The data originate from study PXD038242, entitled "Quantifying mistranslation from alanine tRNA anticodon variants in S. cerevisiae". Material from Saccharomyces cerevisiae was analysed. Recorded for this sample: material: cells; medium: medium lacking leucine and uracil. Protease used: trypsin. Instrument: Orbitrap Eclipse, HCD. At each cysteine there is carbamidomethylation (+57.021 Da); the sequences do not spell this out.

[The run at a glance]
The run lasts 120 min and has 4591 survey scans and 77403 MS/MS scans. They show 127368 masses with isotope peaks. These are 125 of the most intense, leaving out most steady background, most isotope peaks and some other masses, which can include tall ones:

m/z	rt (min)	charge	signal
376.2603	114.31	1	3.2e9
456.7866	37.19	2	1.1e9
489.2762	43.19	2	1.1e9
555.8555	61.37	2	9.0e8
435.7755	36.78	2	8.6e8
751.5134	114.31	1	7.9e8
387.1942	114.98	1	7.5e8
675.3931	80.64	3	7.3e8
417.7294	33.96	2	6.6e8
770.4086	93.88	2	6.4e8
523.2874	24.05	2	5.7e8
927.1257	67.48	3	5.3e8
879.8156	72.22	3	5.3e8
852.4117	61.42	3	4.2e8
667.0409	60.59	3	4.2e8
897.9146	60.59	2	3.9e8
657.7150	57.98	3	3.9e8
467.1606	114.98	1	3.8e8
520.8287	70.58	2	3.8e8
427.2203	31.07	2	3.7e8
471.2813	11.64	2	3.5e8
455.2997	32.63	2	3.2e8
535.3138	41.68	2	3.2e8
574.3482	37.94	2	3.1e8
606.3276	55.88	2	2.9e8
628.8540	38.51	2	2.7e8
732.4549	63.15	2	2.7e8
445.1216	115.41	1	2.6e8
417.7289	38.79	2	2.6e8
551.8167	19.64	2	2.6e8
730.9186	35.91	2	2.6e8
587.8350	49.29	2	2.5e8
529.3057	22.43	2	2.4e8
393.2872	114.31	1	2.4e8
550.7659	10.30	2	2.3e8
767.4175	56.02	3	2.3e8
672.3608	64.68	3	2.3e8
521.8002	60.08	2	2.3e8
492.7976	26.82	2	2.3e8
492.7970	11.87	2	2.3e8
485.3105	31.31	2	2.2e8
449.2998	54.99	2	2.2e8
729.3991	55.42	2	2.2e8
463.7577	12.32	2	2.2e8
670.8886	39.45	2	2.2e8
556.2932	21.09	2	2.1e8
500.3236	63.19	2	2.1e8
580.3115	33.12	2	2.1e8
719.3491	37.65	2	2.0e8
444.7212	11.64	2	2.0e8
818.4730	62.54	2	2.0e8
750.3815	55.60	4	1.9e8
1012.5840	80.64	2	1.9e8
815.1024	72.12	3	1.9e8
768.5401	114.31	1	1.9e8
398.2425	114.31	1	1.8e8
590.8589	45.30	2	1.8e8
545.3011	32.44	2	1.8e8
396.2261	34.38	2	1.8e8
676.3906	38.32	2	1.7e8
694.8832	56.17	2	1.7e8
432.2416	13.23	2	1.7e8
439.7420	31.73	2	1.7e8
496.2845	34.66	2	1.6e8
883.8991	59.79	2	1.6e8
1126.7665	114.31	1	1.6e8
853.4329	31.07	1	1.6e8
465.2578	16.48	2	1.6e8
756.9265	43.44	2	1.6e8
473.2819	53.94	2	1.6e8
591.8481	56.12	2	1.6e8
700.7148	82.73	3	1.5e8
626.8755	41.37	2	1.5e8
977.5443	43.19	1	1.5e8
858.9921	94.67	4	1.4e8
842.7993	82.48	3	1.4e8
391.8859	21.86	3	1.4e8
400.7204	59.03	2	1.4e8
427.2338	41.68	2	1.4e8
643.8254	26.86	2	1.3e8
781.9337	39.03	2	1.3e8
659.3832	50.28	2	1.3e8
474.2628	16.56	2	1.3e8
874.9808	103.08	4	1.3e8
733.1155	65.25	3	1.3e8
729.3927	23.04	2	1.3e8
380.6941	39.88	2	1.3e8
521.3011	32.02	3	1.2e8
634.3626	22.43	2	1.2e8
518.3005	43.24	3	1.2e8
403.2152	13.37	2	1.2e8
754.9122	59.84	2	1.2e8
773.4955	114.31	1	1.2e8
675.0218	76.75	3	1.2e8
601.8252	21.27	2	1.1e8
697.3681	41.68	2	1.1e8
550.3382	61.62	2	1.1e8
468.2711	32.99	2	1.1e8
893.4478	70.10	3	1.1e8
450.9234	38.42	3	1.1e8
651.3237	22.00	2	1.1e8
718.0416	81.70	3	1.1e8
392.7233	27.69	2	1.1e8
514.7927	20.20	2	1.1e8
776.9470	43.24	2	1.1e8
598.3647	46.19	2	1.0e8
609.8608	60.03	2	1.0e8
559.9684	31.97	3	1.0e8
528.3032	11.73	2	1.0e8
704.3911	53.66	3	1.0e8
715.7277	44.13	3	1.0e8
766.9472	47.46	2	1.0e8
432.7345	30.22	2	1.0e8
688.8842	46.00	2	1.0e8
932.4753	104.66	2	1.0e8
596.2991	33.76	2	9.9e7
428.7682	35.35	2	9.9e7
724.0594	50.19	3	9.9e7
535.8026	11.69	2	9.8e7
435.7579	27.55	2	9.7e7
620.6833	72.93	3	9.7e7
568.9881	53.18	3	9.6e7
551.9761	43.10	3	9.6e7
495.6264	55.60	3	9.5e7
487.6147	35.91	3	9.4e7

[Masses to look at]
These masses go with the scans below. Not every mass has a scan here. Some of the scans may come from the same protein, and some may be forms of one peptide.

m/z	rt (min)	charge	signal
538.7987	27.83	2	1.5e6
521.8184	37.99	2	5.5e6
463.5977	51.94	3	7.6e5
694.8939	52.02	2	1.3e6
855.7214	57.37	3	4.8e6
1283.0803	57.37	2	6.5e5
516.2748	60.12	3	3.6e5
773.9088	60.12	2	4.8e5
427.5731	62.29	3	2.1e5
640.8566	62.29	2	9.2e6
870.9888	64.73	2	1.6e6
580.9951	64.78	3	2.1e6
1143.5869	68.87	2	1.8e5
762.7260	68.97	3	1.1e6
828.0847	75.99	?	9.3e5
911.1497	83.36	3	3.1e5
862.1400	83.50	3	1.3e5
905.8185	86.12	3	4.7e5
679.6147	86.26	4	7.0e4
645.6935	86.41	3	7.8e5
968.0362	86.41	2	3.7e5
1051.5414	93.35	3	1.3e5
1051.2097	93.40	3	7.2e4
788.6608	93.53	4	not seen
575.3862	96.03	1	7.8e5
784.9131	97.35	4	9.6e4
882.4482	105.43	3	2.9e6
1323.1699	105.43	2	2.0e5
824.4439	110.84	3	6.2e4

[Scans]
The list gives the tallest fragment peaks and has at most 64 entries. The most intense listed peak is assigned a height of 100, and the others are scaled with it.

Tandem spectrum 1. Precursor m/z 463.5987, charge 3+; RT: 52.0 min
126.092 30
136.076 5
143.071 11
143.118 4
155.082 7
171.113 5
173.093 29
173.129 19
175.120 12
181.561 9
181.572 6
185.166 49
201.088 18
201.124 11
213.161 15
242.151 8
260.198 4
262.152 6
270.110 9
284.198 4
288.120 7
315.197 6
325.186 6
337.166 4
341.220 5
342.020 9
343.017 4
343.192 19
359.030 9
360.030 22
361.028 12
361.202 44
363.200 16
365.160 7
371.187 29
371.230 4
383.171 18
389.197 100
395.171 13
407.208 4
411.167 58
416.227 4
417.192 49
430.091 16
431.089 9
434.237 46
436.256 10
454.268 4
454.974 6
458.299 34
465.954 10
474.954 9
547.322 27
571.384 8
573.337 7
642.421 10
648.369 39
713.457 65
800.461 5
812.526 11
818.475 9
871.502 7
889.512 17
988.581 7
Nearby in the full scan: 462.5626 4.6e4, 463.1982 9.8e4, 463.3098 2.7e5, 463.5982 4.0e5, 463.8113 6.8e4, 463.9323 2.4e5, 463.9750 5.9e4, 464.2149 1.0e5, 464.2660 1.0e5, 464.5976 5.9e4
Proposed peptide: AESIVAK[Acetyl]TLATSR
How sure: almost certain
Source protein: Ribosome biogenesis protein RLP7 (RLP7, P40693)
Interpreted peaks:
* 126.092 = immonium K(ac)-NH3
* 143.118 = immonium K(ac)
* 173.093 = a2
* 175.120 = y1
* 201.088 = b2
* 262.152 = y2
* 270.110 = b3-H2O
* 284.198 = int IVA
* 288.120 = b3
* 341.220 = int VAK[Acetyl]
* 363.200 = y3
* 371.230 = int SIVA
* 416.227 = y4-H2O
* 434.237 = y4
* 436.256 = y8-H2O++
* 547.322 = y5
* 648.369 = y6
* 800.461 = y7-H2O
* 818.475 = y7
* 871.502 = y8-H2O
* 889.512 = y8
* 988.581 = y9

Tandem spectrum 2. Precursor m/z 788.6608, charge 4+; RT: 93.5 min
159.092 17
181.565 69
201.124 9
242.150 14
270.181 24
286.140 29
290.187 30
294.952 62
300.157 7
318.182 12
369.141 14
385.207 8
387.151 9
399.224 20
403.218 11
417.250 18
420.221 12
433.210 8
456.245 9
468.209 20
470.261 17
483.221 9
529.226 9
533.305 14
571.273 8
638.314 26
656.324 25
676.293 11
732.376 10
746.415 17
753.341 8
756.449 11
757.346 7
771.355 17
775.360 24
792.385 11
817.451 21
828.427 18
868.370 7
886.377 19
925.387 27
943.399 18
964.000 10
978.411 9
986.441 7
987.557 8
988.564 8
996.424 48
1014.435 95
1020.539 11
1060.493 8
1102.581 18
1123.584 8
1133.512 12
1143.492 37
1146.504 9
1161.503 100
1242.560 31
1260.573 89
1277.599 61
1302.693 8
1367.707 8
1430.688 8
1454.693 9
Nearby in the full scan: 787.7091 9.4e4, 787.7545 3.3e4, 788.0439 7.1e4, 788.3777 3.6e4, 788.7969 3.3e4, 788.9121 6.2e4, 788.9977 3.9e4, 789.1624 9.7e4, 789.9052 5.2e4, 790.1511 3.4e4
Proposed peptide: MAAFM[Oxidation]ALQHEPPLPIWSLDK[Acetyl]ANVLASSR
How sure: more likely than not
Lower-ranked matches: M[Oxidation]AAFMALQHEPPLPIWSLDK[Acetyl]ANVLASSR (less likely)
Source protein: 3-isopropylmalate dehydrogenase (LEU2, P04173)
Interpreted peaks under the best match:
* 159.092 = immonium W
* 420.221 = y4
* 533.305 = y5
* 746.415 = y7
* 817.451 = y8
* 987.557 = y9
* 988.564 = y9 isotope
* 1102.581 = y10
* 1146.504 = b10
* 1302.693 = y12

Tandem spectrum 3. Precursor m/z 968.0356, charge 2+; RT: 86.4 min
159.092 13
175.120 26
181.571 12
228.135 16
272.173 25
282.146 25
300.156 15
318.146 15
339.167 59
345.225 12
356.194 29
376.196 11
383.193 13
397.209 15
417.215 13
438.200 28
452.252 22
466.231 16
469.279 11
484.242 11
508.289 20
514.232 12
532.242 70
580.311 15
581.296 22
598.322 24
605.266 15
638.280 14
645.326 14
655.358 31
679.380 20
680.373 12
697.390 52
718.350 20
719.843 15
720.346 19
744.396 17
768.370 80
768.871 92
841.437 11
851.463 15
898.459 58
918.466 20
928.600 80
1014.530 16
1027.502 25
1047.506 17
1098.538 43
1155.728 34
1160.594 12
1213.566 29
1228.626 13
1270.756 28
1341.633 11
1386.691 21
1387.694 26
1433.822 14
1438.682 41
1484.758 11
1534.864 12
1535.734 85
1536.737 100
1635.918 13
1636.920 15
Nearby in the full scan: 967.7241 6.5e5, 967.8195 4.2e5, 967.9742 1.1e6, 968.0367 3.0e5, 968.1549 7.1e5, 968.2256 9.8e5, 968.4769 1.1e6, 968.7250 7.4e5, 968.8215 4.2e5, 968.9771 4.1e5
Proposed peptide: EK[Acetyl]TTYDGK[Acetyl]PALLFIVR
How sure: about even
Source protein: Ribosome biogenesis protein RLP7 (RLP7, P40693), if the peptide is right
Interpreted peaks:
* 175.120 = y1
* 282.146 = b2-H2O
* 300.156 = b2
* 383.193 = b3-H2O
* 484.242 = b4-H2O
* 928.600 = y8
* 1155.728 = y10
* 1270.756 = y11
* 1433.822 = y12
* 1534.864 = y13
* 1635.918 = y14
* 1636.920 = y14 isotope

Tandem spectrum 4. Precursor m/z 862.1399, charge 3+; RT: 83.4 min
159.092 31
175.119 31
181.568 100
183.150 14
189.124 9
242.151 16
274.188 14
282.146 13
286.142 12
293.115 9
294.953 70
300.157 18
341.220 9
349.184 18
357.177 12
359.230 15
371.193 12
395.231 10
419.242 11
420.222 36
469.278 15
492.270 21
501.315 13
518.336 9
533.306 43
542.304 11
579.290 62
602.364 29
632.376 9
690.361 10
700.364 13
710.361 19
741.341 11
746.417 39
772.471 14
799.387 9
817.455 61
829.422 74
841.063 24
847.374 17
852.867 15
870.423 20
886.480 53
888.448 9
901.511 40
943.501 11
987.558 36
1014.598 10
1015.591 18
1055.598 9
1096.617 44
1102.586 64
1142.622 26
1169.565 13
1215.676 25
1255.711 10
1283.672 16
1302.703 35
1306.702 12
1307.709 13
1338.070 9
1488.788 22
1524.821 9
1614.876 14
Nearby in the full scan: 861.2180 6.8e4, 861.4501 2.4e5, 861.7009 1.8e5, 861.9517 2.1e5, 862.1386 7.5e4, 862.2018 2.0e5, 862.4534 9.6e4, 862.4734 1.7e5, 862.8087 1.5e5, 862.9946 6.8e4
Proposed peptide: ALQHEPPLPIWSLDK[Acetyl]ANVLASSR
How sure: almost certain
Source protein: 3-isopropylmalate dehydrogenase (LEU2, P04173)
Interpreted peaks:
* 159.092 = immonium W
* 175.119 = y1
* 242.151 = int LQ
* 286.142 = int DK[Acetyl]
* 349.184 = y3
* 357.177 = int DK[Acetyl]A
* 420.222 = y4
* 492.270 = b9++
* 518.336 = int PPLPI
* 533.306 = y5
* 579.290 = b5
* 632.376 = y6
* 746.417 = y7
* 817.455 = y8
* 886.480 = b8
* 987.558 = y9
* 1096.617 = b10
* 1102.586 = y10
* 1215.676 = y11
* 1302.703 = y12
* 1488.788 = y13

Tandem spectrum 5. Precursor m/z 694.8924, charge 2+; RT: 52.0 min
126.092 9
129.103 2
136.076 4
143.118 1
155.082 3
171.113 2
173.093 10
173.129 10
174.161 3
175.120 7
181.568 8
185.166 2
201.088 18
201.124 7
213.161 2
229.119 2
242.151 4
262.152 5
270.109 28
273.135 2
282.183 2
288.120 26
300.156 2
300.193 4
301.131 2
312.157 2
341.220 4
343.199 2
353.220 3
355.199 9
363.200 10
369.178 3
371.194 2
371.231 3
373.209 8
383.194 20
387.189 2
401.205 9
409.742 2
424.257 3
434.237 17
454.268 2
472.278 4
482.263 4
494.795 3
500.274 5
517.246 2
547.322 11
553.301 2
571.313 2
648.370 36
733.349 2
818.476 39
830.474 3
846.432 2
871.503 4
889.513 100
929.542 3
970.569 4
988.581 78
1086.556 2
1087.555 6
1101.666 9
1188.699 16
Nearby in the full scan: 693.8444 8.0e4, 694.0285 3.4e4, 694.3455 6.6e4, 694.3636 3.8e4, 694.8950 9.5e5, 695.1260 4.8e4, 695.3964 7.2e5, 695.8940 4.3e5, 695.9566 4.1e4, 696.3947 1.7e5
Same neutral mass as scan 1, at another charge and at about the same time. Shared peaks include that scan's y2, y3, y4, y5, y6, y7, y8 and y9.
Proposed peptide: AESIVAK[Acetyl]TLATSR
How sure: almost certain
Source protein: Ribosome biogenesis protein RLP7 (RLP7, P40693)
Interpreted peaks:
* 126.092 = immonium K(ac)-NH3
* 143.118 = immonium K(ac)
* 171.113 = int VA
* 173.093 = a2
* 173.129 = int SI-CO
* 175.120 = y1
* 185.166 = int IV-CO
* 201.088 = b2
* 201.124 = int SI
* 213.161 = int IV
* 242.151 = int AK[Acetyl]
* 262.152 = y2
* 270.109 = b3-H2O
* 282.183 = int SIV-H2O
* 288.120 = b3
* 300.193 = int SIV
* 341.220 = int VAK[Acetyl]
* 343.199 = int AK[Acetyl]T
* 363.200 = y3
* 371.231 = int SIVA
* 373.209 = a4
* 383.194 = b4-H2O
* 401.205 = b4
* 409.742 = y7++
* 434.237 = y4
* 472.278 = a5
* 482.263 = b5-H2O
* 494.795 = y9++
* 500.274 = b5
* 547.322 = y5
* 553.301 = b6-H2O
* 571.313 = b6
* 648.370 = y6
* 818.476 = y7
* 871.503 = y8-H2O
* 889.513 = y8
* 970.569 = y9-H2O
* 988.581 = y9
* 1101.666 = y10
* 1188.699 = y11

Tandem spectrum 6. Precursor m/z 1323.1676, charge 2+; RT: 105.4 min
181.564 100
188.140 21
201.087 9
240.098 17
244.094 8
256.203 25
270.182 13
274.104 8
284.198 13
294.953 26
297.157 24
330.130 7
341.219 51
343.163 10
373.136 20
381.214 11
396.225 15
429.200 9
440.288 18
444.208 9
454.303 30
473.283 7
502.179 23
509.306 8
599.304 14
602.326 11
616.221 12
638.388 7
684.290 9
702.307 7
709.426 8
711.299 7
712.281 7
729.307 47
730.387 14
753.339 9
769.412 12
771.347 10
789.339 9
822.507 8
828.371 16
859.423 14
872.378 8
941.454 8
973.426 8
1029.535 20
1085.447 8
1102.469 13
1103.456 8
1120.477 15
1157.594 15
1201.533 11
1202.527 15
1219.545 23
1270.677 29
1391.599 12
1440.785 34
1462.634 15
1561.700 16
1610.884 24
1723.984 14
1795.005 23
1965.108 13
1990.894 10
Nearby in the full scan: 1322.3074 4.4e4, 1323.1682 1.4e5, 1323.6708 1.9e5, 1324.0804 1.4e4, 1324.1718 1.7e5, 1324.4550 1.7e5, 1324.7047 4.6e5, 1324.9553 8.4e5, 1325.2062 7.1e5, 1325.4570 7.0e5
Proposed peptide: TGDLGGSNSTTEVGDAVAEEVK[Acetyl]K[Acetyl]ILA
How sure: about even
Source protein: 3-isopropylmalate dehydrogenase (LEU2, P04173), if the peptide is right
Interpreted peaks:
* 274.104 = b3
* 444.208 = b5
* 684.290 = b8-H2O
* 702.307 = b8
* 789.339 = b9
* 872.378 = b10-H2O
* 973.426 = b11-H2O
* 1029.535 = y19++
* 1102.469 = b12-H2O
* 1103.456 = b12-NH3
* 1120.477 = b12
* 1201.533 = b13-H2O
* 1202.527 = b13-NH3
* 1219.545 = b13
* 1391.599 = b15
* 1462.634 = b16
* 1561.700 = b17

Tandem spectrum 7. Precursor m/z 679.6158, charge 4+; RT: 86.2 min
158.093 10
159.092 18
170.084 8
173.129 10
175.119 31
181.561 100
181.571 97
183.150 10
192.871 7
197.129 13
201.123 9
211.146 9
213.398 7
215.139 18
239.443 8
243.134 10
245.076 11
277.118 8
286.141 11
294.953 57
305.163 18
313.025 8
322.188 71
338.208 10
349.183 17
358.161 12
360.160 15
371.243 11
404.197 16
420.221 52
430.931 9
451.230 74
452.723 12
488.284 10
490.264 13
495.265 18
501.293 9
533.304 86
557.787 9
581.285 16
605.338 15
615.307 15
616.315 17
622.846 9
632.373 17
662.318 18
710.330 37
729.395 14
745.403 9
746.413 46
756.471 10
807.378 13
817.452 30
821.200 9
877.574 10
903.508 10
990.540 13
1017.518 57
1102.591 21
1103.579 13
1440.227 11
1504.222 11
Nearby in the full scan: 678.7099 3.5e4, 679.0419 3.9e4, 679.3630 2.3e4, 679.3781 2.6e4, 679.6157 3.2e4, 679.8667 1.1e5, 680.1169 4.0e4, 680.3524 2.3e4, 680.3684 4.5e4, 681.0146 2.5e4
Against scan 4, this peptide measures about 131.04 Da heavier. Recurring here: scan 4's y1, y3, y4, y5, y6, y7, y8 and y10. Shifted by that mass, divided by the ion's charge: scan 4's b5 to 710.330 (b6 here), b8 to 1017.518 (b9 here), b9++ to 557.787 (b10++ here).
Proposed peptide: MALQHEPPLPIWSLDK[Acetyl]ANVLASSR
How sure: almost certain
Source protein: 3-isopropylmalate dehydrogenase (LEU2, P04173)
Interpreted peaks:
* 158.093 = y1-NH3
* 159.092 = immonium W
* 175.119 = y1
* 349.183 = y3
* 404.197 = b7++
* 420.221 = y4
* 452.723 = b8++
* 533.304 = y5
* 557.787 = b10++
* 581.285 = b5
* 632.373 = y6
* 710.330 = b6
* 729.395 = y7-NH3
* 746.413 = y7
* 807.378 = b7
* 817.452 = y8
* 1017.518 = b9
* 1102.591 = y10

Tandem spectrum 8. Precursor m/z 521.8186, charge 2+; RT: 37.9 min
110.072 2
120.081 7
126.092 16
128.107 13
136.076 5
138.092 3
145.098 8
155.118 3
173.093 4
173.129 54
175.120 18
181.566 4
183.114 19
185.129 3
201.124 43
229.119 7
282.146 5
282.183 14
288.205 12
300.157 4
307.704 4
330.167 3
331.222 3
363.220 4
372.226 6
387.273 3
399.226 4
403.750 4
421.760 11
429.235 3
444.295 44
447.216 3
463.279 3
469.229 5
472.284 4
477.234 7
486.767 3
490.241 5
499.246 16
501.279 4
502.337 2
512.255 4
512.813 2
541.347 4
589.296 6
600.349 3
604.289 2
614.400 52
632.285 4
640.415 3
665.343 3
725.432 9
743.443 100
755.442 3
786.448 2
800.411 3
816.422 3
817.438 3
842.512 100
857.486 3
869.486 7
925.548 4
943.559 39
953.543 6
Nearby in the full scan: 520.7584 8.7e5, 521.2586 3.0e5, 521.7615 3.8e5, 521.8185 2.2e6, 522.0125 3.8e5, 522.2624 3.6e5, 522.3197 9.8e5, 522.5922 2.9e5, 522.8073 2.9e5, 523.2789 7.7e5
Proposed peptide: VTVEK[Acetyl]GVLR
How sure: almost certain
Source protein: Regulation of enolase protein 1 (REE1, P40893)
Interpreted peaks:
* 126.092 = immonium K(ac)-NH3
* 173.129 = a2
* 175.120 = y1
* 183.114 = b2-H2O
* 201.124 = b2
* 229.119 = int VE
* 282.146 = int EK[Acetyl]-H2O
* 282.183 = b3-H2O
* 288.205 = y2
* 300.157 = int EK[Acetyl]
* 307.704 = y5++
* 330.167 = int TVE
* 363.220 = y6-H2O++
* 372.226 = y6++
* 387.273 = y3
* 399.226 = int VEK[Acetyl]
* 421.760 = y7++
* 429.235 = b4
* 444.295 = y4
* 463.279 = y8-H2O++
* 472.284 = y8++
* 512.813 = precursor-H2O++
* 614.400 = y5
* 725.432 = y6-H2O
* 743.443 = y6
* 842.512 = y7
* 925.548 = y8-H2O
* 943.559 = y8

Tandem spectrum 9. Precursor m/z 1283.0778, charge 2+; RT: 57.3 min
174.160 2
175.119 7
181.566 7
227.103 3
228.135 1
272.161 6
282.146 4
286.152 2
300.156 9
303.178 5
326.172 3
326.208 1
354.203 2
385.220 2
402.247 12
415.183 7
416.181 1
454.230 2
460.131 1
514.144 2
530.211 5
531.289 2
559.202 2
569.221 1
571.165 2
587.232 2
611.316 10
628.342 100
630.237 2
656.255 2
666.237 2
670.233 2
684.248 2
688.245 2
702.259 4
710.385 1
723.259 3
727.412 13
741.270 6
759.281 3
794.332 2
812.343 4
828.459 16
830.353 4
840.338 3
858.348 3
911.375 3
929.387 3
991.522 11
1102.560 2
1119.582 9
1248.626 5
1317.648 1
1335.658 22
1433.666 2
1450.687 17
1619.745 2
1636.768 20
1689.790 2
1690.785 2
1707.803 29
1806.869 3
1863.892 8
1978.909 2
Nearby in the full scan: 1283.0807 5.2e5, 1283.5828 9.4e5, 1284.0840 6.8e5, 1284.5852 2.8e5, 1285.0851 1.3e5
Proposed peptide: [Acetyl]-KEDDGDGVAWDSEQYTVPEVQR
How sure: highly likely
Lower-ranked matches: K[Acetyl]EDDGDGVAWDSEQYTVPEVQR (less likely)
Source protein: 3-isopropylmalate dehydrogenase (LEU2, P04173)
Interpreted peaks under the best match:
* 175.119 = y1
* 227.103 = int PE
* 228.135 = int VQ
* 272.161 = a2
* 282.146 = b2-H2O
* 286.152 = y2-NH3
* 300.156 = b2
* 303.178 = y2
* 326.172 = int VPE
* 385.220 = y3-NH3
* 402.247 = y3
* 415.183 = b3
* 454.230 = int PEVQ
* 530.211 = b4
* 531.289 = y4
* 569.221 = b5-H2O
* 587.232 = b5
* 611.316 = y5-NH3
* 628.342 = y5
* 684.248 = b6-H2O
* 702.259 = b6
* 710.385 = y6-NH3
* 727.412 = y6
* 741.270 = b7-H2O
* 759.281 = b7
* 828.459 = y7
* 830.353 = a8
* 840.338 = b8-H2O
* 858.348 = b8
* 911.375 = b9-H2O
* 929.387 = b9
* 991.522 = y8
* 1102.560 = y9-NH3
* 1119.582 = y9
* 1248.626 = y10
* 1317.648 = y11-H2O
* 1335.658 = y11
* 1433.666 = y12-NH3
* 1450.687 = y12
* 1619.745 = y13-NH3
* 1636.768 = y13
* 1689.790 = y14-H2O
* 1690.785 = y14-NH3
* 1707.803 = y14
* 1806.869 = y15
* 1863.892 = y16
* 1978.909 = y17

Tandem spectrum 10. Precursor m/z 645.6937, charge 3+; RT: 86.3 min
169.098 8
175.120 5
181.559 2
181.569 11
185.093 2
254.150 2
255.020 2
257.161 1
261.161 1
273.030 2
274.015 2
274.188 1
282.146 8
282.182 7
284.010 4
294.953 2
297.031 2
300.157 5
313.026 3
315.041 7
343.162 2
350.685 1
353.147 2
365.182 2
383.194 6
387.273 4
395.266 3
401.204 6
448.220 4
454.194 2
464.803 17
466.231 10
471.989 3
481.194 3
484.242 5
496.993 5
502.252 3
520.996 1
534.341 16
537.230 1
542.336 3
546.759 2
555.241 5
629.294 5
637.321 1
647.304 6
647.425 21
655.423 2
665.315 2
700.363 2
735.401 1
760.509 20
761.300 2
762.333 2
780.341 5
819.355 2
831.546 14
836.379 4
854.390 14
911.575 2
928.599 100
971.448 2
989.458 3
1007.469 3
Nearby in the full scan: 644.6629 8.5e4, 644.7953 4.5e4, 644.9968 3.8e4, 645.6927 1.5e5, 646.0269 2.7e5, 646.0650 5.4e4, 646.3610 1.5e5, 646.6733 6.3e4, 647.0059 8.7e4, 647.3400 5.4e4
Proposed peptide: EK[Acetyl]TTYDGK[Acetyl]PALLFIVR
How sure: highly likely
Source protein: Ribosome biogenesis protein RLP7 (RLP7, P40693)
Interpreted peaks:
* 169.098 = int PA
* 175.120 = y1
* 257.161 = y2-NH3
* 261.161 = int LF
* 274.188 = y2
* 282.146 = b2-H2O
* 282.182 = int PAL
* 300.157 = b2
* 343.162 = int DGK[Acetyl]
* 383.194 = b3-H2O
* 387.273 = y3
* 395.266 = int PALL
* 401.204 = b3
* 464.803 = y8++
* 481.194 = int TTYD
* 484.242 = b4-H2O
* 502.252 = b4
* 534.341 = y4
* 542.336 = int PALLF
* 637.321 = a5
* 647.304 = b5-H2O
* 647.425 = y5
* 655.423 = int PALLFI
* 665.315 = b5
* 760.509 = y6
* 762.333 = b6-H2O
* 780.341 = b6
* 819.355 = b7-H2O
* 831.546 = y7
* 911.575 = y8-NH3
* 928.599 = y8
* 989.458 = b8-H2O
* 1007.469 = b8

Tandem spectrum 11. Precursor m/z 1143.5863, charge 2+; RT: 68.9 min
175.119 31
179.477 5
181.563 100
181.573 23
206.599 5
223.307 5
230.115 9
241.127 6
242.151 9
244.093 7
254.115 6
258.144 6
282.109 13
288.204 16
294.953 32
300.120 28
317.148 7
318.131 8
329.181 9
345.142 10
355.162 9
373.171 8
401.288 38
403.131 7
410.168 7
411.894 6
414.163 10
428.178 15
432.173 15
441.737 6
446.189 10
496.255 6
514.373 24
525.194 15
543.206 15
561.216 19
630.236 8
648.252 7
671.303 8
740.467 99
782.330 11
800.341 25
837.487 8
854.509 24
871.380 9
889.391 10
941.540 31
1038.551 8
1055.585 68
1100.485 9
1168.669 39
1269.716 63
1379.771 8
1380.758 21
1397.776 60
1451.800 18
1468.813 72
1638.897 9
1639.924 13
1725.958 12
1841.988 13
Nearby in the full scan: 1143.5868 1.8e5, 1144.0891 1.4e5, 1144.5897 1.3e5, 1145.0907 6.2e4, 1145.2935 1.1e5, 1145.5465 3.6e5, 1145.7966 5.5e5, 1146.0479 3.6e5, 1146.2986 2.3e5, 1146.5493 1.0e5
Proposed peptide: [Acetyl]-SSTQDSK[Acetyl]AQTLNSNPEILLR
How sure: almost certain
Source protein: Ribosome biogenesis protein RLP7 (RLP7, P40693)
Interpreted peaks:
* 175.119 = y1
* 230.115 = int TQ
* 242.151 = int K[Acetyl]A
* 244.093 = int QD
* 258.144 = int SK[Acetyl]
* 288.204 = y2
* 300.120 = b3-H2O
* 317.148 = int STQ
* 318.131 = b3
* 329.181 = int SK[Acetyl]A
* 345.142 = int TQD
* 355.162 = int DSK[Acetyl]-H2O
* 373.171 = int DSK[Acetyl]
* 401.288 = y3
* 428.178 = b4-H2O
* 432.173 = int STQD
* 446.189 = b4
* 514.373 = y4
* 543.206 = b5-H2O
* 561.216 = b5
* 630.236 = b6-H2O
* 648.252 = b6
* 740.467 = y6
* 800.341 = b7-H2O
* 837.487 = y7-NH3
* 854.509 = y7
* 871.380 = b8-H2O
* 889.391 = b8
* 941.540 = y8
* 1038.551 = y9-NH3
* 1055.585 = y9
* 1100.485 = b10-H2O
* 1168.669 = y10
* 1269.716 = y11
* 1379.771 = y12-H2O
* 1380.758 = y12-NH3
* 1397.776 = y12
* 1451.800 = y13-NH3
* 1468.813 = y13
* 1725.958 = y15

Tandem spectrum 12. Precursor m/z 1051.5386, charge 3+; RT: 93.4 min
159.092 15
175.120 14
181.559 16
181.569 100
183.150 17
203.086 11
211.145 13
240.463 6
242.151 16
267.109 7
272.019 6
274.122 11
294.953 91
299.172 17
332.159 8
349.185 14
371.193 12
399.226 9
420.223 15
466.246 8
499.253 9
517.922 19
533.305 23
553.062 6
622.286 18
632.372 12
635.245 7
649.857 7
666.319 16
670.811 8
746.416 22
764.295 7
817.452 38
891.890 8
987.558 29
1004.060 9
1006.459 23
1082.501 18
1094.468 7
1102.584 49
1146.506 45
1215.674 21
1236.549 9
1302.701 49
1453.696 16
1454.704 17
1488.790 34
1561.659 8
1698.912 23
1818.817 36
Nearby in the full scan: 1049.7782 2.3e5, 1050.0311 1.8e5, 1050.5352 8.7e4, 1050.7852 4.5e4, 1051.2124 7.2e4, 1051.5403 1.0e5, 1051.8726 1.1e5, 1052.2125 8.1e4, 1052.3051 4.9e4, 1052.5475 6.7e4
Proposed peptide: MAAFM[Oxidation]ALQHEPPLPIWSLDK[Acetyl]ANVLASSR with an M+1 precursor
How sure: highly likely
Source protein: 3-isopropylmalate dehydrogenase (LEU2, P04173)
Interpreted peaks:
* 159.092 = immonium W
* 175.120 = y1
* 183.150 = int PL-CO
* 203.086 = b2
* 211.145 = int PL
* 242.151 = int LQ
* 267.109 = int HE
* 274.122 = b3
* 332.159 = y3-NH3
* 349.185 = y3
* 399.226 = int LDK[Acetyl]
* 420.223 = y4
* 533.305 = y5
* 622.286 = b11++
* 632.372 = y6
* 670.811 = b12++
* 746.416 = y7
* 817.452 = y8
* 987.558 = y9
* 1102.584 = y10
* 1146.506 = b10
* 1215.674 = y11
* 1302.701 = y12
* 1453.696 = b13
* 1454.704 = b13 isotope
* 1488.790 = y13
* 1698.912 = y15

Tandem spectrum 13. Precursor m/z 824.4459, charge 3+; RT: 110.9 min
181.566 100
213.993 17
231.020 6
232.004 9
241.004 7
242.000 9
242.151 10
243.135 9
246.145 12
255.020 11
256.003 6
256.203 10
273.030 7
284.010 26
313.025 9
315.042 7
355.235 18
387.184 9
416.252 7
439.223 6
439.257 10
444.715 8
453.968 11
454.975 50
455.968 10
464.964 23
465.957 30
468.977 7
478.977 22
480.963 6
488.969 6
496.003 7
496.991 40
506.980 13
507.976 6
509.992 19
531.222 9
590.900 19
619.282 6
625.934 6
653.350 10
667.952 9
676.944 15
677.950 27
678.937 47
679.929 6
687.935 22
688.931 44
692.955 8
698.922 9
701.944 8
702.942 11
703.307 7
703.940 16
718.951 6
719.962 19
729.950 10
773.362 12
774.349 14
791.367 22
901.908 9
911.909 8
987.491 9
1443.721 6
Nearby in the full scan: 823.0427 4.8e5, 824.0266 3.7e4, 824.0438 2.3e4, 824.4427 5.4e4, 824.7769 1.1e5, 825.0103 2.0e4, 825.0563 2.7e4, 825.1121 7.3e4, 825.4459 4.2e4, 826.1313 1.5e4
Proposed peptide: QFSNAATAPVIEVDIDSLLAK[Acetyl]LN
How sure: highly likely
Source protein: Ribosome biogenesis protein RLP7 (RLP7, P40693)
Interpreted peaks:
* 246.145 = y2
* 416.252 = y3
* 531.222 = b5-NH3
* 619.282 = b6
* 703.307 = b7-NH3
* 773.362 = b8-H2O
* 774.349 = b8-NH3
* 791.367 = b8
* 987.491 = b10
* 1443.721 = b14

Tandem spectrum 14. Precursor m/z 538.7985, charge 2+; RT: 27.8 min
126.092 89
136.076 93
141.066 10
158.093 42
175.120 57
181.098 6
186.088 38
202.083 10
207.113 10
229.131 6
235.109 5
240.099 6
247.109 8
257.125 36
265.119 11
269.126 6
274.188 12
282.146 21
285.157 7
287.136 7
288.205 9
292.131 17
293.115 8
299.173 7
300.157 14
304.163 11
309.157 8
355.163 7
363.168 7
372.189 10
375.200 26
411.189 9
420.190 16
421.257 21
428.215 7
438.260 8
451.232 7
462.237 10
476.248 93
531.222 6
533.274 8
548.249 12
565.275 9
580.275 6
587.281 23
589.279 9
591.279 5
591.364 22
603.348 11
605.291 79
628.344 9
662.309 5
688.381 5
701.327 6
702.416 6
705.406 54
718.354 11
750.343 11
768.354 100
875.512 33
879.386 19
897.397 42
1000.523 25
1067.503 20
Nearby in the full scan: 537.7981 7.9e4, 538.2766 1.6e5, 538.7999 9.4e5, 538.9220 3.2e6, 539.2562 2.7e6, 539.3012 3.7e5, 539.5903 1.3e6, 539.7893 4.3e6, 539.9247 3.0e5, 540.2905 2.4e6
Proposed peptide: SNK[Acetyl]NK[Acetyl]FVR
How sure: highly likely
Source protein: Ribosome biogenesis protein RLP7 (RLP7, P40693)
Interpreted peaks:
* 126.092 = immonium K(ac)-NH3
* 158.093 = y1-NH3
* 175.120 = y1
* 202.083 = b2
* 235.109 = b4-NH3++
* 274.188 = y2
* 355.163 = b3-NH3
* 372.189 = b3
* 421.257 = y3
* 438.260 = y6++
* 591.364 = y4
* 688.381 = y5-NH3
* 705.406 = y5
* 875.512 = y6

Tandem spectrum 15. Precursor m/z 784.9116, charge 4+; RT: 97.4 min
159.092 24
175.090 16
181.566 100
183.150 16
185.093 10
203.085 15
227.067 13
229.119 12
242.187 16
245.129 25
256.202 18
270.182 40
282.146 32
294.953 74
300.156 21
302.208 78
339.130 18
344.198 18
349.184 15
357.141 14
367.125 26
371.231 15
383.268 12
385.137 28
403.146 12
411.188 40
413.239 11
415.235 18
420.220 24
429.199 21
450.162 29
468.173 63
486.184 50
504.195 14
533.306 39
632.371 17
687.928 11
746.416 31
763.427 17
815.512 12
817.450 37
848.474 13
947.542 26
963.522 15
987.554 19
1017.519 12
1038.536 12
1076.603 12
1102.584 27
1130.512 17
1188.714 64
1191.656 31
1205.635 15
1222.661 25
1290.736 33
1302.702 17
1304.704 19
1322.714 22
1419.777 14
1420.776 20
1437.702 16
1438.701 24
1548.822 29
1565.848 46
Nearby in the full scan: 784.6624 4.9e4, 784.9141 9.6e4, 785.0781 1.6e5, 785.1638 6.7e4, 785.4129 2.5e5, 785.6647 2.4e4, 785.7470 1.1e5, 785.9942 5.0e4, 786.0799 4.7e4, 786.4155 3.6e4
Proposed peptide: MAAFMALQHEPPLPIWSLDK[Acetyl]ANVLASSR with an M+1 precursor
How sure: highly likely
Source protein: 3-isopropylmalate dehydrogenase (LEU2, P04173)
Interpreted peaks:
* 159.092 = immonium W
* 175.090 = a2
* 203.085 = b2
* 349.184 = y3
* 371.231 = int VLAS
* 420.220 = y4
* 533.306 = y5
* 632.371 = y6
* 746.416 = y7
* 817.450 = y8
* 987.554 = y9
* 1017.519 = b18++
* 1102.584 = y10
* 1130.512 = b10
* 1302.702 = y12
* 1437.702 = b13
* 1438.701 = b13 isotope

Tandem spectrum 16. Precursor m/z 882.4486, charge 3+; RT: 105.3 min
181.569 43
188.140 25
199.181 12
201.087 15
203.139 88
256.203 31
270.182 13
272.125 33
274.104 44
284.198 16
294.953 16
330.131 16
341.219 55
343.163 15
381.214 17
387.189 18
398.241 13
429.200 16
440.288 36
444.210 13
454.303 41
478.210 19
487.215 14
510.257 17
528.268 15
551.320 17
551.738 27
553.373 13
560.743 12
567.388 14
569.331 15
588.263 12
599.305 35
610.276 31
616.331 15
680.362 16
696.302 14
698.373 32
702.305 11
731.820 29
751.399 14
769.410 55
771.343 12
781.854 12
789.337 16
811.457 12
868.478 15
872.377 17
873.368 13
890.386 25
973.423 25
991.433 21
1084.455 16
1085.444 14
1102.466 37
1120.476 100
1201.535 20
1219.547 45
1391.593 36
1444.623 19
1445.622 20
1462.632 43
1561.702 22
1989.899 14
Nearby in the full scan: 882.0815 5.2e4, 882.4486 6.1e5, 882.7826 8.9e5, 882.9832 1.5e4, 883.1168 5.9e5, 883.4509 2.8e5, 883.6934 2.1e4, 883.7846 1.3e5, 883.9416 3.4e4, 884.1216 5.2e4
Proposed peptide: TGDLGGSNSTTEVGDAVAEEVK[Acetyl]K[Acetyl]ILA
How sure: highly likely
Source protein: 3-isopropylmalate dehydrogenase (LEU2, P04173)
Interpreted peaks:
* 201.087 = int AE
* 203.139 = y2
* 256.203 = int K[Acetyl]I-CO
* 270.182 = int VK[Acetyl]
* 272.125 = int VGD
* 274.104 = b3
* 284.198 = int K[Acetyl]I
* 330.131 = int AEE
* 341.219 = int K[Acetyl]K[Acetyl]
* 343.163 = int GDLG
* 387.189 = b4
* 429.200 = int VAEE
* 440.288 = int VK[Acetyl]K[Acetyl]
* 444.210 = b5
* 454.303 = int K[Acetyl]K[Acetyl]I
* 528.268 = int EEVK[Acetyl]
* 553.373 = int VK[Acetyl]K[Acetyl]I
* 567.388 = int K[Acetyl]K[Acetyl]IL
* 569.331 = int EVK[Acetyl]K[Acetyl]
* 588.263 = b7
* 702.305 = b8
* 789.337 = b9
* 872.377 = b10-H2O
* 873.368 = b10-NH3
* 890.386 = b10
* 973.423 = b11-H2O
* 991.433 = b11
* 1102.466 = b12-H2O
* 1120.476 = b12
* 1201.535 = b13-H2O
* 1219.547 = b13
* 1391.593 = b15
* 1444.623 = b16-H2O
* 1445.622 = b16-H2O isotope
* 1462.632 = b16
* 1561.702 = b17
* 1989.899 = b21

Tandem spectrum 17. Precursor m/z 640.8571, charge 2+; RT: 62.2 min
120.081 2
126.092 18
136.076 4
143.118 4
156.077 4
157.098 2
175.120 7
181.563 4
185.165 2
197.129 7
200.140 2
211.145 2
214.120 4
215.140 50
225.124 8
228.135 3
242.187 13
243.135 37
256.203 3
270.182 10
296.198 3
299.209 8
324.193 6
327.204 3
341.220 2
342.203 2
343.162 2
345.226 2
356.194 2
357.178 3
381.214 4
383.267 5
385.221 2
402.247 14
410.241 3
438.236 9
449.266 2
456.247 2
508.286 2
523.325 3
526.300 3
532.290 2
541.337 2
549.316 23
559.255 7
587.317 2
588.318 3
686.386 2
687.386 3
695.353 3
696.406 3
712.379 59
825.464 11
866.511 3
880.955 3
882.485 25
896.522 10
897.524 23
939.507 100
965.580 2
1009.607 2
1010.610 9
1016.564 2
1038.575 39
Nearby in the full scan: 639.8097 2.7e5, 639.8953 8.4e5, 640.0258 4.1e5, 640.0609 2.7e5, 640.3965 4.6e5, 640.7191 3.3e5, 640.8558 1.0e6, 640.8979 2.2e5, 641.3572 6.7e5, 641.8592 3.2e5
Proposed peptide: ELVGGIYFGK[Acetyl]R
How sure: almost certain
Source protein: 3-isopropylmalate dehydrogenase (LEU2, P04173)
Interpreted peaks:
* 120.081 = immonium F
* 126.092 = immonium K(ac)-NH3
* 136.076 = immonium Y
* 143.118 = immonium K(ac)
* 157.098 = int VG
* 175.120 = y1
* 200.140 = int GK[Acetyl]-CO
* 214.120 = int VGG
* 215.140 = a2
* 225.124 = b2-H2O
* 228.135 = int GK[Acetyl]
* 243.135 = b2
* 270.182 = int LVG
* 324.193 = b3-H2O
* 327.204 = int LVGG
* 342.203 = b3
* 345.226 = y2
* 381.214 = b4-H2O
* 385.221 = y3-NH3
* 402.247 = y3
* 438.236 = b5-H2O
* 456.247 = b5
* 532.290 = y4-NH3
* 549.316 = y4
* 695.353 = y5-NH3
* 712.379 = y5
* 825.464 = y6
* 882.485 = y7
* 939.507 = y8
* 1038.575 = y9

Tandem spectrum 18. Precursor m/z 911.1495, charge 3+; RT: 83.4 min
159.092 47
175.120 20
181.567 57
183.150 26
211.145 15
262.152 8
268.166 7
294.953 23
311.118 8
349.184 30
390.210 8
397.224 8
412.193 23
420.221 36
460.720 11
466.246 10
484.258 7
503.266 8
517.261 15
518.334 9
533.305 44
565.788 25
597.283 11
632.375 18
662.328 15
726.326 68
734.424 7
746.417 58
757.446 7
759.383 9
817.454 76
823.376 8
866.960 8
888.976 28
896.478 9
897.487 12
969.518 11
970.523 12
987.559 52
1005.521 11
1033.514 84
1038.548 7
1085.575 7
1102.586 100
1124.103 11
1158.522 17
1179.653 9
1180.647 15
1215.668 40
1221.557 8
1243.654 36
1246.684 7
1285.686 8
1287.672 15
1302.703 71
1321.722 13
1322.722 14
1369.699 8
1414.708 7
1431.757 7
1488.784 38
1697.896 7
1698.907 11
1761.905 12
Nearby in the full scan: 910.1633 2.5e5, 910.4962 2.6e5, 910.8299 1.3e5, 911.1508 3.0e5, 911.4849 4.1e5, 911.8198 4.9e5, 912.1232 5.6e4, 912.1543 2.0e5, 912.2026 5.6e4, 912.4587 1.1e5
Compared with scan 7, the neutral mass is about 15.99 Da heavier. Recurring here: scan 7's y1, y3, y4, y5, y6, y7, y8 and y10. Shifted by that mass, divided by the ion's charge: that scan's b5 to 597.283, b6 to 726.326, b7 to 823.376, b7++ to 412.193, b8++ to 460.720.
Proposed peptide: M[Oxidation]ALQHEPPLPIWSLDK[Acetyl]ANVLASSR
How sure: highly likely
Source protein: 3-isopropylmalate dehydrogenase (LEU2, P04173)
Interpreted peaks:
* 159.092 = immonium W
* 175.120 = y1
* 183.150 = int PL-CO
* 211.145 = int PL
* 262.152 = y2
* 268.166 = b3-CH4SO
* 349.184 = y3
* 397.224 = int PIW
* 412.193 = b7++
* 420.221 = y4
* 460.720 = b8++
* 484.258 = int PIWS
* 517.261 = b9++
* 518.334 = int PPLPI
* 533.305 = y5
* 565.788 = b10++
* 597.283 = b5
* 632.375 = y6
* 662.328 = b6-CH4SO
* 726.326 = b6
* 746.417 = y7
* 759.383 = b7-CH4SO
* 817.454 = y8
* 823.376 = b7
* 969.518 = b9-CH4SO
* 970.523 = b9-CH4SO isotope
* 987.559 = y9
* 1005.521 = a9
* 1033.514 = b9
* 1102.586 = y10
* 1179.653 = b11-CH4SO
* 1215.668 = y11
* 1243.654 = b11
* 1285.686 = y12-NH3
* 1302.703 = y12
* 1488.784 = y13
* 1698.907 = y15

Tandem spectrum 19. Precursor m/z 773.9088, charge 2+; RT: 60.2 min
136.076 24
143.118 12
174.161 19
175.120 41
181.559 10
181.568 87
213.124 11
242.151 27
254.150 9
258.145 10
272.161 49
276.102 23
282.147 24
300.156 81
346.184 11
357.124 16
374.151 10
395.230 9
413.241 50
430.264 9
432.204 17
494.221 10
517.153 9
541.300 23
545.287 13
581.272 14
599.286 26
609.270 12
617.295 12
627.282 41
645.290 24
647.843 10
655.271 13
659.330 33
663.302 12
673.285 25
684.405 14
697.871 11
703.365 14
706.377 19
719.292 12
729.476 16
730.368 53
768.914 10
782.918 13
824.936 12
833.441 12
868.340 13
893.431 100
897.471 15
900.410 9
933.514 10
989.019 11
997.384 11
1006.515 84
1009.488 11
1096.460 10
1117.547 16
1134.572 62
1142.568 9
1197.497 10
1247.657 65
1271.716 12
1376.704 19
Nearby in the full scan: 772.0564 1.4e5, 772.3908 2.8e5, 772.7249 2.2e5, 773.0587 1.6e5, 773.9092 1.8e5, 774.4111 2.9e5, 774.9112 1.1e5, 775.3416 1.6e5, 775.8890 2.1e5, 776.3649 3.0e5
Proposed peptide: K[Acetyl]ELQLYANLRPC
How sure: almost certain
Source protein: 3-isopropylmalate dehydrogenase (LEU2, P04173)
Interpreted peaks:
* 136.076 = immonium Y
* 143.118 = a1
* 242.151 = int LQ
* 272.161 = a2
* 276.102 = y2
* 282.147 = b2-H2O
* 300.156 = b2
* 395.230 = b3-H2O
* 413.241 = b3
* 432.204 = y3
* 541.300 = b4
* 545.287 = y4
* 659.330 = y5
* 730.368 = y6
* 893.431 = y7
* 1006.515 = y8
* 1117.547 = y9-NH3
* 1134.572 = y9
* 1247.657 = y10
* 1271.716 = b10
* 1376.704 = y11

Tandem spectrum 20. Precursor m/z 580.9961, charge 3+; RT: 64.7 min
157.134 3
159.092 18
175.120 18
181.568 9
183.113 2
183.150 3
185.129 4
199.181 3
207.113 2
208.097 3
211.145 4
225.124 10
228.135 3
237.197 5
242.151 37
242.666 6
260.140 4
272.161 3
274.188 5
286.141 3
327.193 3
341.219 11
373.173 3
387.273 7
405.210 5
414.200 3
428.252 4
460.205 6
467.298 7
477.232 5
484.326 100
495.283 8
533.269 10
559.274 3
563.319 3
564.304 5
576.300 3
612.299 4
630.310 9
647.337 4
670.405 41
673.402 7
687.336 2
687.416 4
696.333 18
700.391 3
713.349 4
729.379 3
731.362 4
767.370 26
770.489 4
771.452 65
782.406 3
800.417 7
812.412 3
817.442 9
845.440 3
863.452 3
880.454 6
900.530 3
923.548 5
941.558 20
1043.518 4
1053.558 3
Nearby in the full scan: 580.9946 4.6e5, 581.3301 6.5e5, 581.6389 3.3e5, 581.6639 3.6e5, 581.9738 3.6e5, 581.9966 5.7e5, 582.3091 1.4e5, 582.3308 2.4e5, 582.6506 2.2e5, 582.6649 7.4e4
Proposed peptide: IQVSSDK[Acetyl]K[Acetyl]TWPLVR
How sure: highly likely
Source protein: Regulation of enolase protein 1 (REE1, P40893)
Interpreted peaks:
* 159.092 = immonium W
* 175.120 = y1
* 183.150 = int PL-CO
* 211.145 = int PL
* 225.124 = b2-NH3
* 228.135 = int QV
* 242.151 = b2
* 242.666 = y4++
* 272.161 = int K[Acetyl]T
* 274.188 = y2
* 286.141 = int DK[Acetyl]
* 327.193 = y5-NH3++
* 341.219 = b3
* 373.173 = int SDK[Acetyl]
* 387.273 = y3
* 428.252 = b4
* 460.205 = int SSDK[Acetyl]
* 467.298 = y4-NH3
* 484.326 = y4
* 612.299 = b6-H2O
* 630.310 = b6
* 670.405 = y5
* 771.452 = y6
* 782.406 = b7-H2O
* 800.417 = b7
* 923.548 = y7-H2O
* 941.558 = y7
* 1053.558 = b9-H2O

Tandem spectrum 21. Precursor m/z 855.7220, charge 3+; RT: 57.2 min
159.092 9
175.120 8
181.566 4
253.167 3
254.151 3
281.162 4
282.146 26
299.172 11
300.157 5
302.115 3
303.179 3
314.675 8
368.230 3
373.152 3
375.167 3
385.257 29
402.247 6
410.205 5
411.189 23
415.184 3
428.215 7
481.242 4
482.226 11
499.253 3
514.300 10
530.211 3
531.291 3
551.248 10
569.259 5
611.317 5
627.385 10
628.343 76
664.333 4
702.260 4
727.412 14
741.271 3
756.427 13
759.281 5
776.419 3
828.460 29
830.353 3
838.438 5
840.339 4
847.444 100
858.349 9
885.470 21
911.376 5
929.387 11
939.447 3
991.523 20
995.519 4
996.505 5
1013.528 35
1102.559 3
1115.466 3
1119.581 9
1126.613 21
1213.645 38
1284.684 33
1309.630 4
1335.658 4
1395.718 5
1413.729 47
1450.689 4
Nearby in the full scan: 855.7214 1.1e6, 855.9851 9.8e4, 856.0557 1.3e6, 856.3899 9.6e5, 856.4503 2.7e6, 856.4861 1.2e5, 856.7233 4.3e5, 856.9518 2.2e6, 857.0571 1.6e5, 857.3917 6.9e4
Same neutral mass as scan 9, at another charge and at about the same time. A modification may sit on another residue here, which would move the fragments between the two sites. The peaks in common include that scan's y4, y5, y6, y7, y8, y9, y11 and y12.
Proposed peptide: K[Acetyl]EDDGDGVAWDSEQYTVPEVQR
How sure: highly likely
Source protein: 3-isopropylmalate dehydrogenase (LEU2, P04173)
Interpreted peaks:
* 159.092 = immonium W
* 175.120 = y1
* 282.146 = b2-H2O
* 300.157 = b2
* 303.179 = y2
* 314.675 = y5++
* 373.152 = int AWD
* 402.247 = y3
* 415.184 = b3
* 530.211 = b4
* 531.291 = y4
* 611.317 = y5-NH3
* 628.343 = y5
* 702.260 = b6
* 727.412 = y6
* 741.271 = b7-H2O
* 759.281 = b7
* 828.460 = y7
* 830.353 = a8
* 840.339 = b8-H2O
* 858.349 = b8
* 911.376 = b9-H2O
* 929.387 = b9
* 991.523 = y8
* 1102.559 = y9-NH3
* 1115.466 = b10
* 1119.581 = y9
* 1335.658 = y11
* 1450.689 = y12

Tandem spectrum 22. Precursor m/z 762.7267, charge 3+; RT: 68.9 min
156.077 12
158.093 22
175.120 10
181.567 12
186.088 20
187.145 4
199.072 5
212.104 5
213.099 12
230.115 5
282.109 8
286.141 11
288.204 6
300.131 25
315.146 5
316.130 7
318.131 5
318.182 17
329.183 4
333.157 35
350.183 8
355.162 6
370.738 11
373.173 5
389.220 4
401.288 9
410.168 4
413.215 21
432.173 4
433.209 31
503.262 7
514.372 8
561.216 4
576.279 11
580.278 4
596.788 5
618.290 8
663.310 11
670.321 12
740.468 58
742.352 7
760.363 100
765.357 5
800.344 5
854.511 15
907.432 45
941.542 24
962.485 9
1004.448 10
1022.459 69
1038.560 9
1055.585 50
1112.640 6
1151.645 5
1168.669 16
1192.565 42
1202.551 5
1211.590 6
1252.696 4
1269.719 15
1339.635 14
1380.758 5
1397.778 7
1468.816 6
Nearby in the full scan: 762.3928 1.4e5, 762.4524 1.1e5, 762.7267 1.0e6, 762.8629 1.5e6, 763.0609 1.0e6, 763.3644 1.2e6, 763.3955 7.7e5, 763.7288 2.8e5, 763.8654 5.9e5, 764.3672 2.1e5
The same neutral mass as scan 11, at another charge and at about the same time. The peaks in common include that scan's y6, y7, y8, y9, y10, y11, y12 and y13.
Proposed peptide: [Acetyl]-SSTQDSK[Acetyl]AQTLNSNPEILLR
How sure: almost certain
Source protein: Ribosome biogenesis protein RLP7 (RLP7, P40693)
Interpreted peaks:
* 158.093 = y1-NH3
* 175.120 = y1
* 199.072 = b2-H2O
* 288.204 = y2
* 318.131 = b3
* 329.183 = int SK[Acetyl]A
* 355.162 = int DSK[Acetyl]-H2O
* 370.738 = y6++
* 373.173 = int DSK[Acetyl]
* 401.288 = y3
* 432.173 = int STQD
* 514.372 = y4
* 561.216 = b5
* 740.468 = y6
* 800.344 = b7-H2O
* 854.511 = y7
* 941.542 = y8
* 1038.560 = y9-NH3
* 1055.585 = y9
* 1151.645 = y10-NH3
* 1168.669 = y10
* 1252.696 = y11-NH3
* 1269.719 = y11
* 1380.758 = y12-NH3
* 1397.778 = y12
* 1468.816 = y13

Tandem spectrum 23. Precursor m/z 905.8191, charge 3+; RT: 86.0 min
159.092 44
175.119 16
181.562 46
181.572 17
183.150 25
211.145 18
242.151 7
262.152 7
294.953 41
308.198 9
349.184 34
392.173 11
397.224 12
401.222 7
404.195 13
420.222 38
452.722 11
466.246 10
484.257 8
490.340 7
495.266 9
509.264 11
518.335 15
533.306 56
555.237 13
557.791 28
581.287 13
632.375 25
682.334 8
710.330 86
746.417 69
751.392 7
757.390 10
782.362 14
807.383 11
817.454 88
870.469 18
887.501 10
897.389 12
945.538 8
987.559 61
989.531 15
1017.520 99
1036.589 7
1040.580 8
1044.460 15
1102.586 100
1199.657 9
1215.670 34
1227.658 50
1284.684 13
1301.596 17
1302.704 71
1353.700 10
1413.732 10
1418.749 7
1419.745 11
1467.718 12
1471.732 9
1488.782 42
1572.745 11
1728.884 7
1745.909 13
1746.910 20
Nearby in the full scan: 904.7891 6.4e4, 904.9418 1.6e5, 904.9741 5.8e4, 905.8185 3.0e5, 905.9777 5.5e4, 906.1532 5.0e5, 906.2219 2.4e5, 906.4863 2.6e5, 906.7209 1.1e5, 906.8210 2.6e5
The same neutral mass as scan 7, at another charge and at about the same time. The peaks in common include that scan's y1, y3, y4, y5, y6, y7, y8 and y10.
Proposed peptide: MALQHEPPLPIWSLDK[Acetyl]ANVLASSR
How sure: almost certain
Source protein: 3-isopropylmalate dehydrogenase (LEU2, P04173)
Interpreted peaks:
* 159.092 = immonium W
* 175.119 = y1
* 183.150 = int PL-CO
* 211.145 = int PL
* 242.151 = int LQ
* 262.152 = y2
* 308.198 = int PPL
* 349.184 = y3
* 397.224 = int PIW
* 404.195 = b7++
* 420.222 = y4
* 452.722 = b8++
* 484.257 = int PIWS
* 509.264 = b9++
* 518.335 = int PPLPI
* 533.306 = y5
* 557.791 = b10++
* 581.287 = b5
* 632.375 = y6
* 682.334 = a6
* 710.330 = b6
* 746.417 = y7
* 807.383 = b7
* 817.454 = y8
* 987.559 = y9
* 989.531 = a9
* 1017.520 = b9
* 1102.586 = y10
* 1199.657 = a11
* 1215.670 = y11
* 1227.658 = b11
* 1284.684 = y12-H2O
* 1302.704 = y12
* 1413.732 = b12
* 1488.782 = y13
* 1728.884 = b15

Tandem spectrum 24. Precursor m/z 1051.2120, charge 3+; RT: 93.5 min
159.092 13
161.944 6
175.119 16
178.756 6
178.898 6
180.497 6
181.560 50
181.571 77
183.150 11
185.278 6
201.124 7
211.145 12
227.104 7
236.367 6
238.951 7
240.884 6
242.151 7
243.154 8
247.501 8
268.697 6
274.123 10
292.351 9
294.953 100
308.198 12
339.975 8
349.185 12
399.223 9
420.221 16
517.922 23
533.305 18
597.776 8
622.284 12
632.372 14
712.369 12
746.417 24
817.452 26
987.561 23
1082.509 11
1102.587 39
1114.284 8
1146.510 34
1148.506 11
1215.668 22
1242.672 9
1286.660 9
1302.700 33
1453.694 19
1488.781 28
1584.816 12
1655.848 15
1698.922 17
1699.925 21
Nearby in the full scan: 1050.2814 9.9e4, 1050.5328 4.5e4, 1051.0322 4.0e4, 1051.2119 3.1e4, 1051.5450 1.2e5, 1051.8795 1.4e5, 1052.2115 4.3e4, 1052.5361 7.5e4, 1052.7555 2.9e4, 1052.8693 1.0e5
Relative to scan 18, the neutral mass is about 420.19 Da heavier. The peaks in common include scan 18's y7, y8, y9, y10, y11, y12, y13 and y15. Moved by the same mass, divided by the ion's charge: scan 18's b6 to 1146.510 (b10 here), b7++ to 622.284 (b11++ here), b9 to 1453.694 (b13 here).
Proposed peptide: MAAFM[Oxidation]ALQHEPPLPIWSLDK[Acetyl]ANVLASSR
How sure: almost certain
Source protein: 3-isopropylmalate dehydrogenase (LEU2, P04173)
Interpreted peaks:
* 159.092 = immonium W
* 175.119 = y1
* 183.150 = int PL-CO
* 201.124 = int SL
* 211.145 = int PL
* 227.104 = int EP
* 242.151 = int LQ
* 274.123 = b3
* 308.198 = int PPL
* 349.185 = y3
* 399.223 = int LDK[Acetyl]
* 420.221 = y4
* 533.305 = y5
* 622.284 = b11++
* 632.372 = y6
* 712.369 = int PIWSLD
* 746.417 = y7
* 817.452 = y8
* 987.561 = y9
* 1082.509 = b10-CH4SO
* 1102.587 = y10
* 1146.510 = b10
* 1215.668 = y11
* 1302.700 = y12
* 1453.694 = b13
* 1488.781 = y13
* 1698.922 = y15
* 1699.925 = y15 isotope

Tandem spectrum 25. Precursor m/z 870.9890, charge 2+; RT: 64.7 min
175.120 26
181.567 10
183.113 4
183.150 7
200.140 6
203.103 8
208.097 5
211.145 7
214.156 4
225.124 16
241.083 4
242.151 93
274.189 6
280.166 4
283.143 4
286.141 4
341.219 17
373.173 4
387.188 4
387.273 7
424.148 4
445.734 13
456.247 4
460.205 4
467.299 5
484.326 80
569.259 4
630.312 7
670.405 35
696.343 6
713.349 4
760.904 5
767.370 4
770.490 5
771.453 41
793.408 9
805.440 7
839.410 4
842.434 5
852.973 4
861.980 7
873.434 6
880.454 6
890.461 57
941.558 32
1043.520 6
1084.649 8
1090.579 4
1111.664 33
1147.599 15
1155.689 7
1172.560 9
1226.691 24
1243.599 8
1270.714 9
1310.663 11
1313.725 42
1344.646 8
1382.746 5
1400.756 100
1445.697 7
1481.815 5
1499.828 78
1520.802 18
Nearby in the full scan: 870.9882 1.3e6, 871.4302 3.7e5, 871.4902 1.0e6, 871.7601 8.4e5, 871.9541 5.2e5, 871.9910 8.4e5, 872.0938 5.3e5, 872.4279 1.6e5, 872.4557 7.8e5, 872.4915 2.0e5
The same neutral mass as scan 20, at another charge and at about the same time. Recurring here: scan 20's b6, y1, y2, y3, y4, y5, y6 and y7.
Proposed peptide: IQVSSDK[Acetyl]K[Acetyl]TWPLVR
How sure: highly likely
Source protein: Regulation of enolase protein 1 (REE1, P40893)
Interpreted peaks:
* 175.120 = y1
* 183.150 = int PL-CO
* 211.145 = int PL
* 214.156 = a2
* 225.124 = b2-NH3
* 242.151 = b2
* 274.189 = y2
* 286.141 = int DK[Acetyl]
* 341.219 = b3
* 373.173 = int SDK[Acetyl]
* 387.273 = y3
* 456.247 = int DK[Acetyl]K[Acetyl]
* 460.205 = int SSDK[Acetyl]
* 467.299 = y4-NH3
* 484.326 = y4
* 630.312 = b6
* 670.405 = y5
* 771.453 = y6
* 805.440 = y13-H2O++
* 861.980 = precursor-H2O++
* 941.558 = y7
* 1111.664 = y8
* 1226.691 = y9
* 1313.725 = y10
* 1382.746 = y11-H2O
* 1400.756 = y11
* 1481.815 = y12-H2O
* 1499.828 = y12

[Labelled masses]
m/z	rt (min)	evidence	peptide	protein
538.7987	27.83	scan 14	SNK[Acetyl]NK[Acetyl]FVR	RLP7
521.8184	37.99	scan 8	VTVEK[Acetyl]GVLR	REE1
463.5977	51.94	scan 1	AESIVAK[Acetyl]TLATSR	RLP7
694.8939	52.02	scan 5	AESIVAK[Acetyl]TLATSR	RLP7
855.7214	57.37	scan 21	K[Acetyl]EDDGDGVAWDSEQYTVPEVQR	LEU2
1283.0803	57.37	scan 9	[Acetyl]-KEDDGDGVAWDSEQYTVPEVQR (site uncertain)	LEU2
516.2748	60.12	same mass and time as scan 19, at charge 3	K[Acetyl]ELQLYANLRPC	LEU2
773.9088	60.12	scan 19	K[Acetyl]ELQLYANLRPC	LEU2
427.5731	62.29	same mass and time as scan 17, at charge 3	ELVGGIYFGK[Acetyl]R	LEU2
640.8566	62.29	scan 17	ELVGGIYFGK[Acetyl]R	LEU2
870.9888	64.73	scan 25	IQVSSDK[Acetyl]K[Acetyl]TWPLVR	REE1
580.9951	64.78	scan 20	IQVSSDK[Acetyl]K[Acetyl]TWPLVR	REE1
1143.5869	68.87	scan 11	[Acetyl]-SSTQDSK[Acetyl]AQTLNSNPEILLR	RLP7
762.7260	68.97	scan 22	[Acetyl]-SSTQDSK[Acetyl]AQTLNSNPEILLR	RLP7
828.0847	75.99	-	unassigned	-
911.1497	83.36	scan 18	M[Oxidation]ALQHEPPLPIWSLDK[Acetyl]ANVLASSR	LEU2
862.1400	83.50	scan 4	ALQHEPPLPIWSLDK[Acetyl]ANVLASSR	LEU2
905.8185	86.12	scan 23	MALQHEPPLPIWSLDK[Acetyl]ANVLASSR	LEU2
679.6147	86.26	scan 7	MALQHEPPLPIWSLDK[Acetyl]ANVLASSR	LEU2
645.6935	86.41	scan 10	EK[Acetyl]TTYDGK[Acetyl]PALLFIVR	RLP7
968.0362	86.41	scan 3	EK[Acetyl]TTYDGK[Acetyl]PALLFIVR (only a guess)	RLP7, if the peptide is right
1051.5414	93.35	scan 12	MAAFM[Oxidation]ALQHEPPLPIWSLDK[Acetyl]ANVLASSR with an M+1 precursor	LEU2
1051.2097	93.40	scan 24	MAAFM[Oxidation]ALQHEPPLPIWSLDK[Acetyl]ANVLASSR	LEU2
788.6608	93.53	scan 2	MAAFM[Oxidation]ALQHEPPLPIWSLDK[Acetyl]ANVLASSR (site uncertain)	LEU2
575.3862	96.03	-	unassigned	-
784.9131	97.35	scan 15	MAAFMALQHEPPLPIWSLDK[Acetyl]ANVLASSR with an M+1 precursor	LEU2
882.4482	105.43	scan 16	TGDLGGSNSTTEVGDAVAEEVK[Acetyl]K[Acetyl]ILA	LEU2
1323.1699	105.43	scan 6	TGDLGGSNSTTEVGDAVAEEVK[Acetyl]K[Acetyl]ILA (only a guess)	LEU2, if the peptide is right
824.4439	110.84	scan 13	QFSNAATAPVIEVDIDSLLAK[Acetyl]LN	RLP7

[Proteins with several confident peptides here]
- Scans 1, 5, 10, 11, 13, 14 and 22: 5 peptides of Ribosome biogenesis protein RLP7 (RLP7, P40693). These scans cover residues 2-21, 50-70, 131-146 and 300-322 of its 322 residues. Scan 3 may belong here too.
- Scans 2, 4, 7, 9, 12, 15, 16, 17, 18, 19, 21, 23 and 24: 7 peptides of 3-isopropylmalate dehydrogenase (LEU2, P04173). These scans cover residues 98-109, 137-169, 173-200 and 339-364 of its 364 residues. Scan 6 may belong here too.
- Scans 8, 20 and 25: 2 peptides of Regulation of enolase protein 1 (REE1, P40893). These scans cover residues 131-153 of its 198 residues.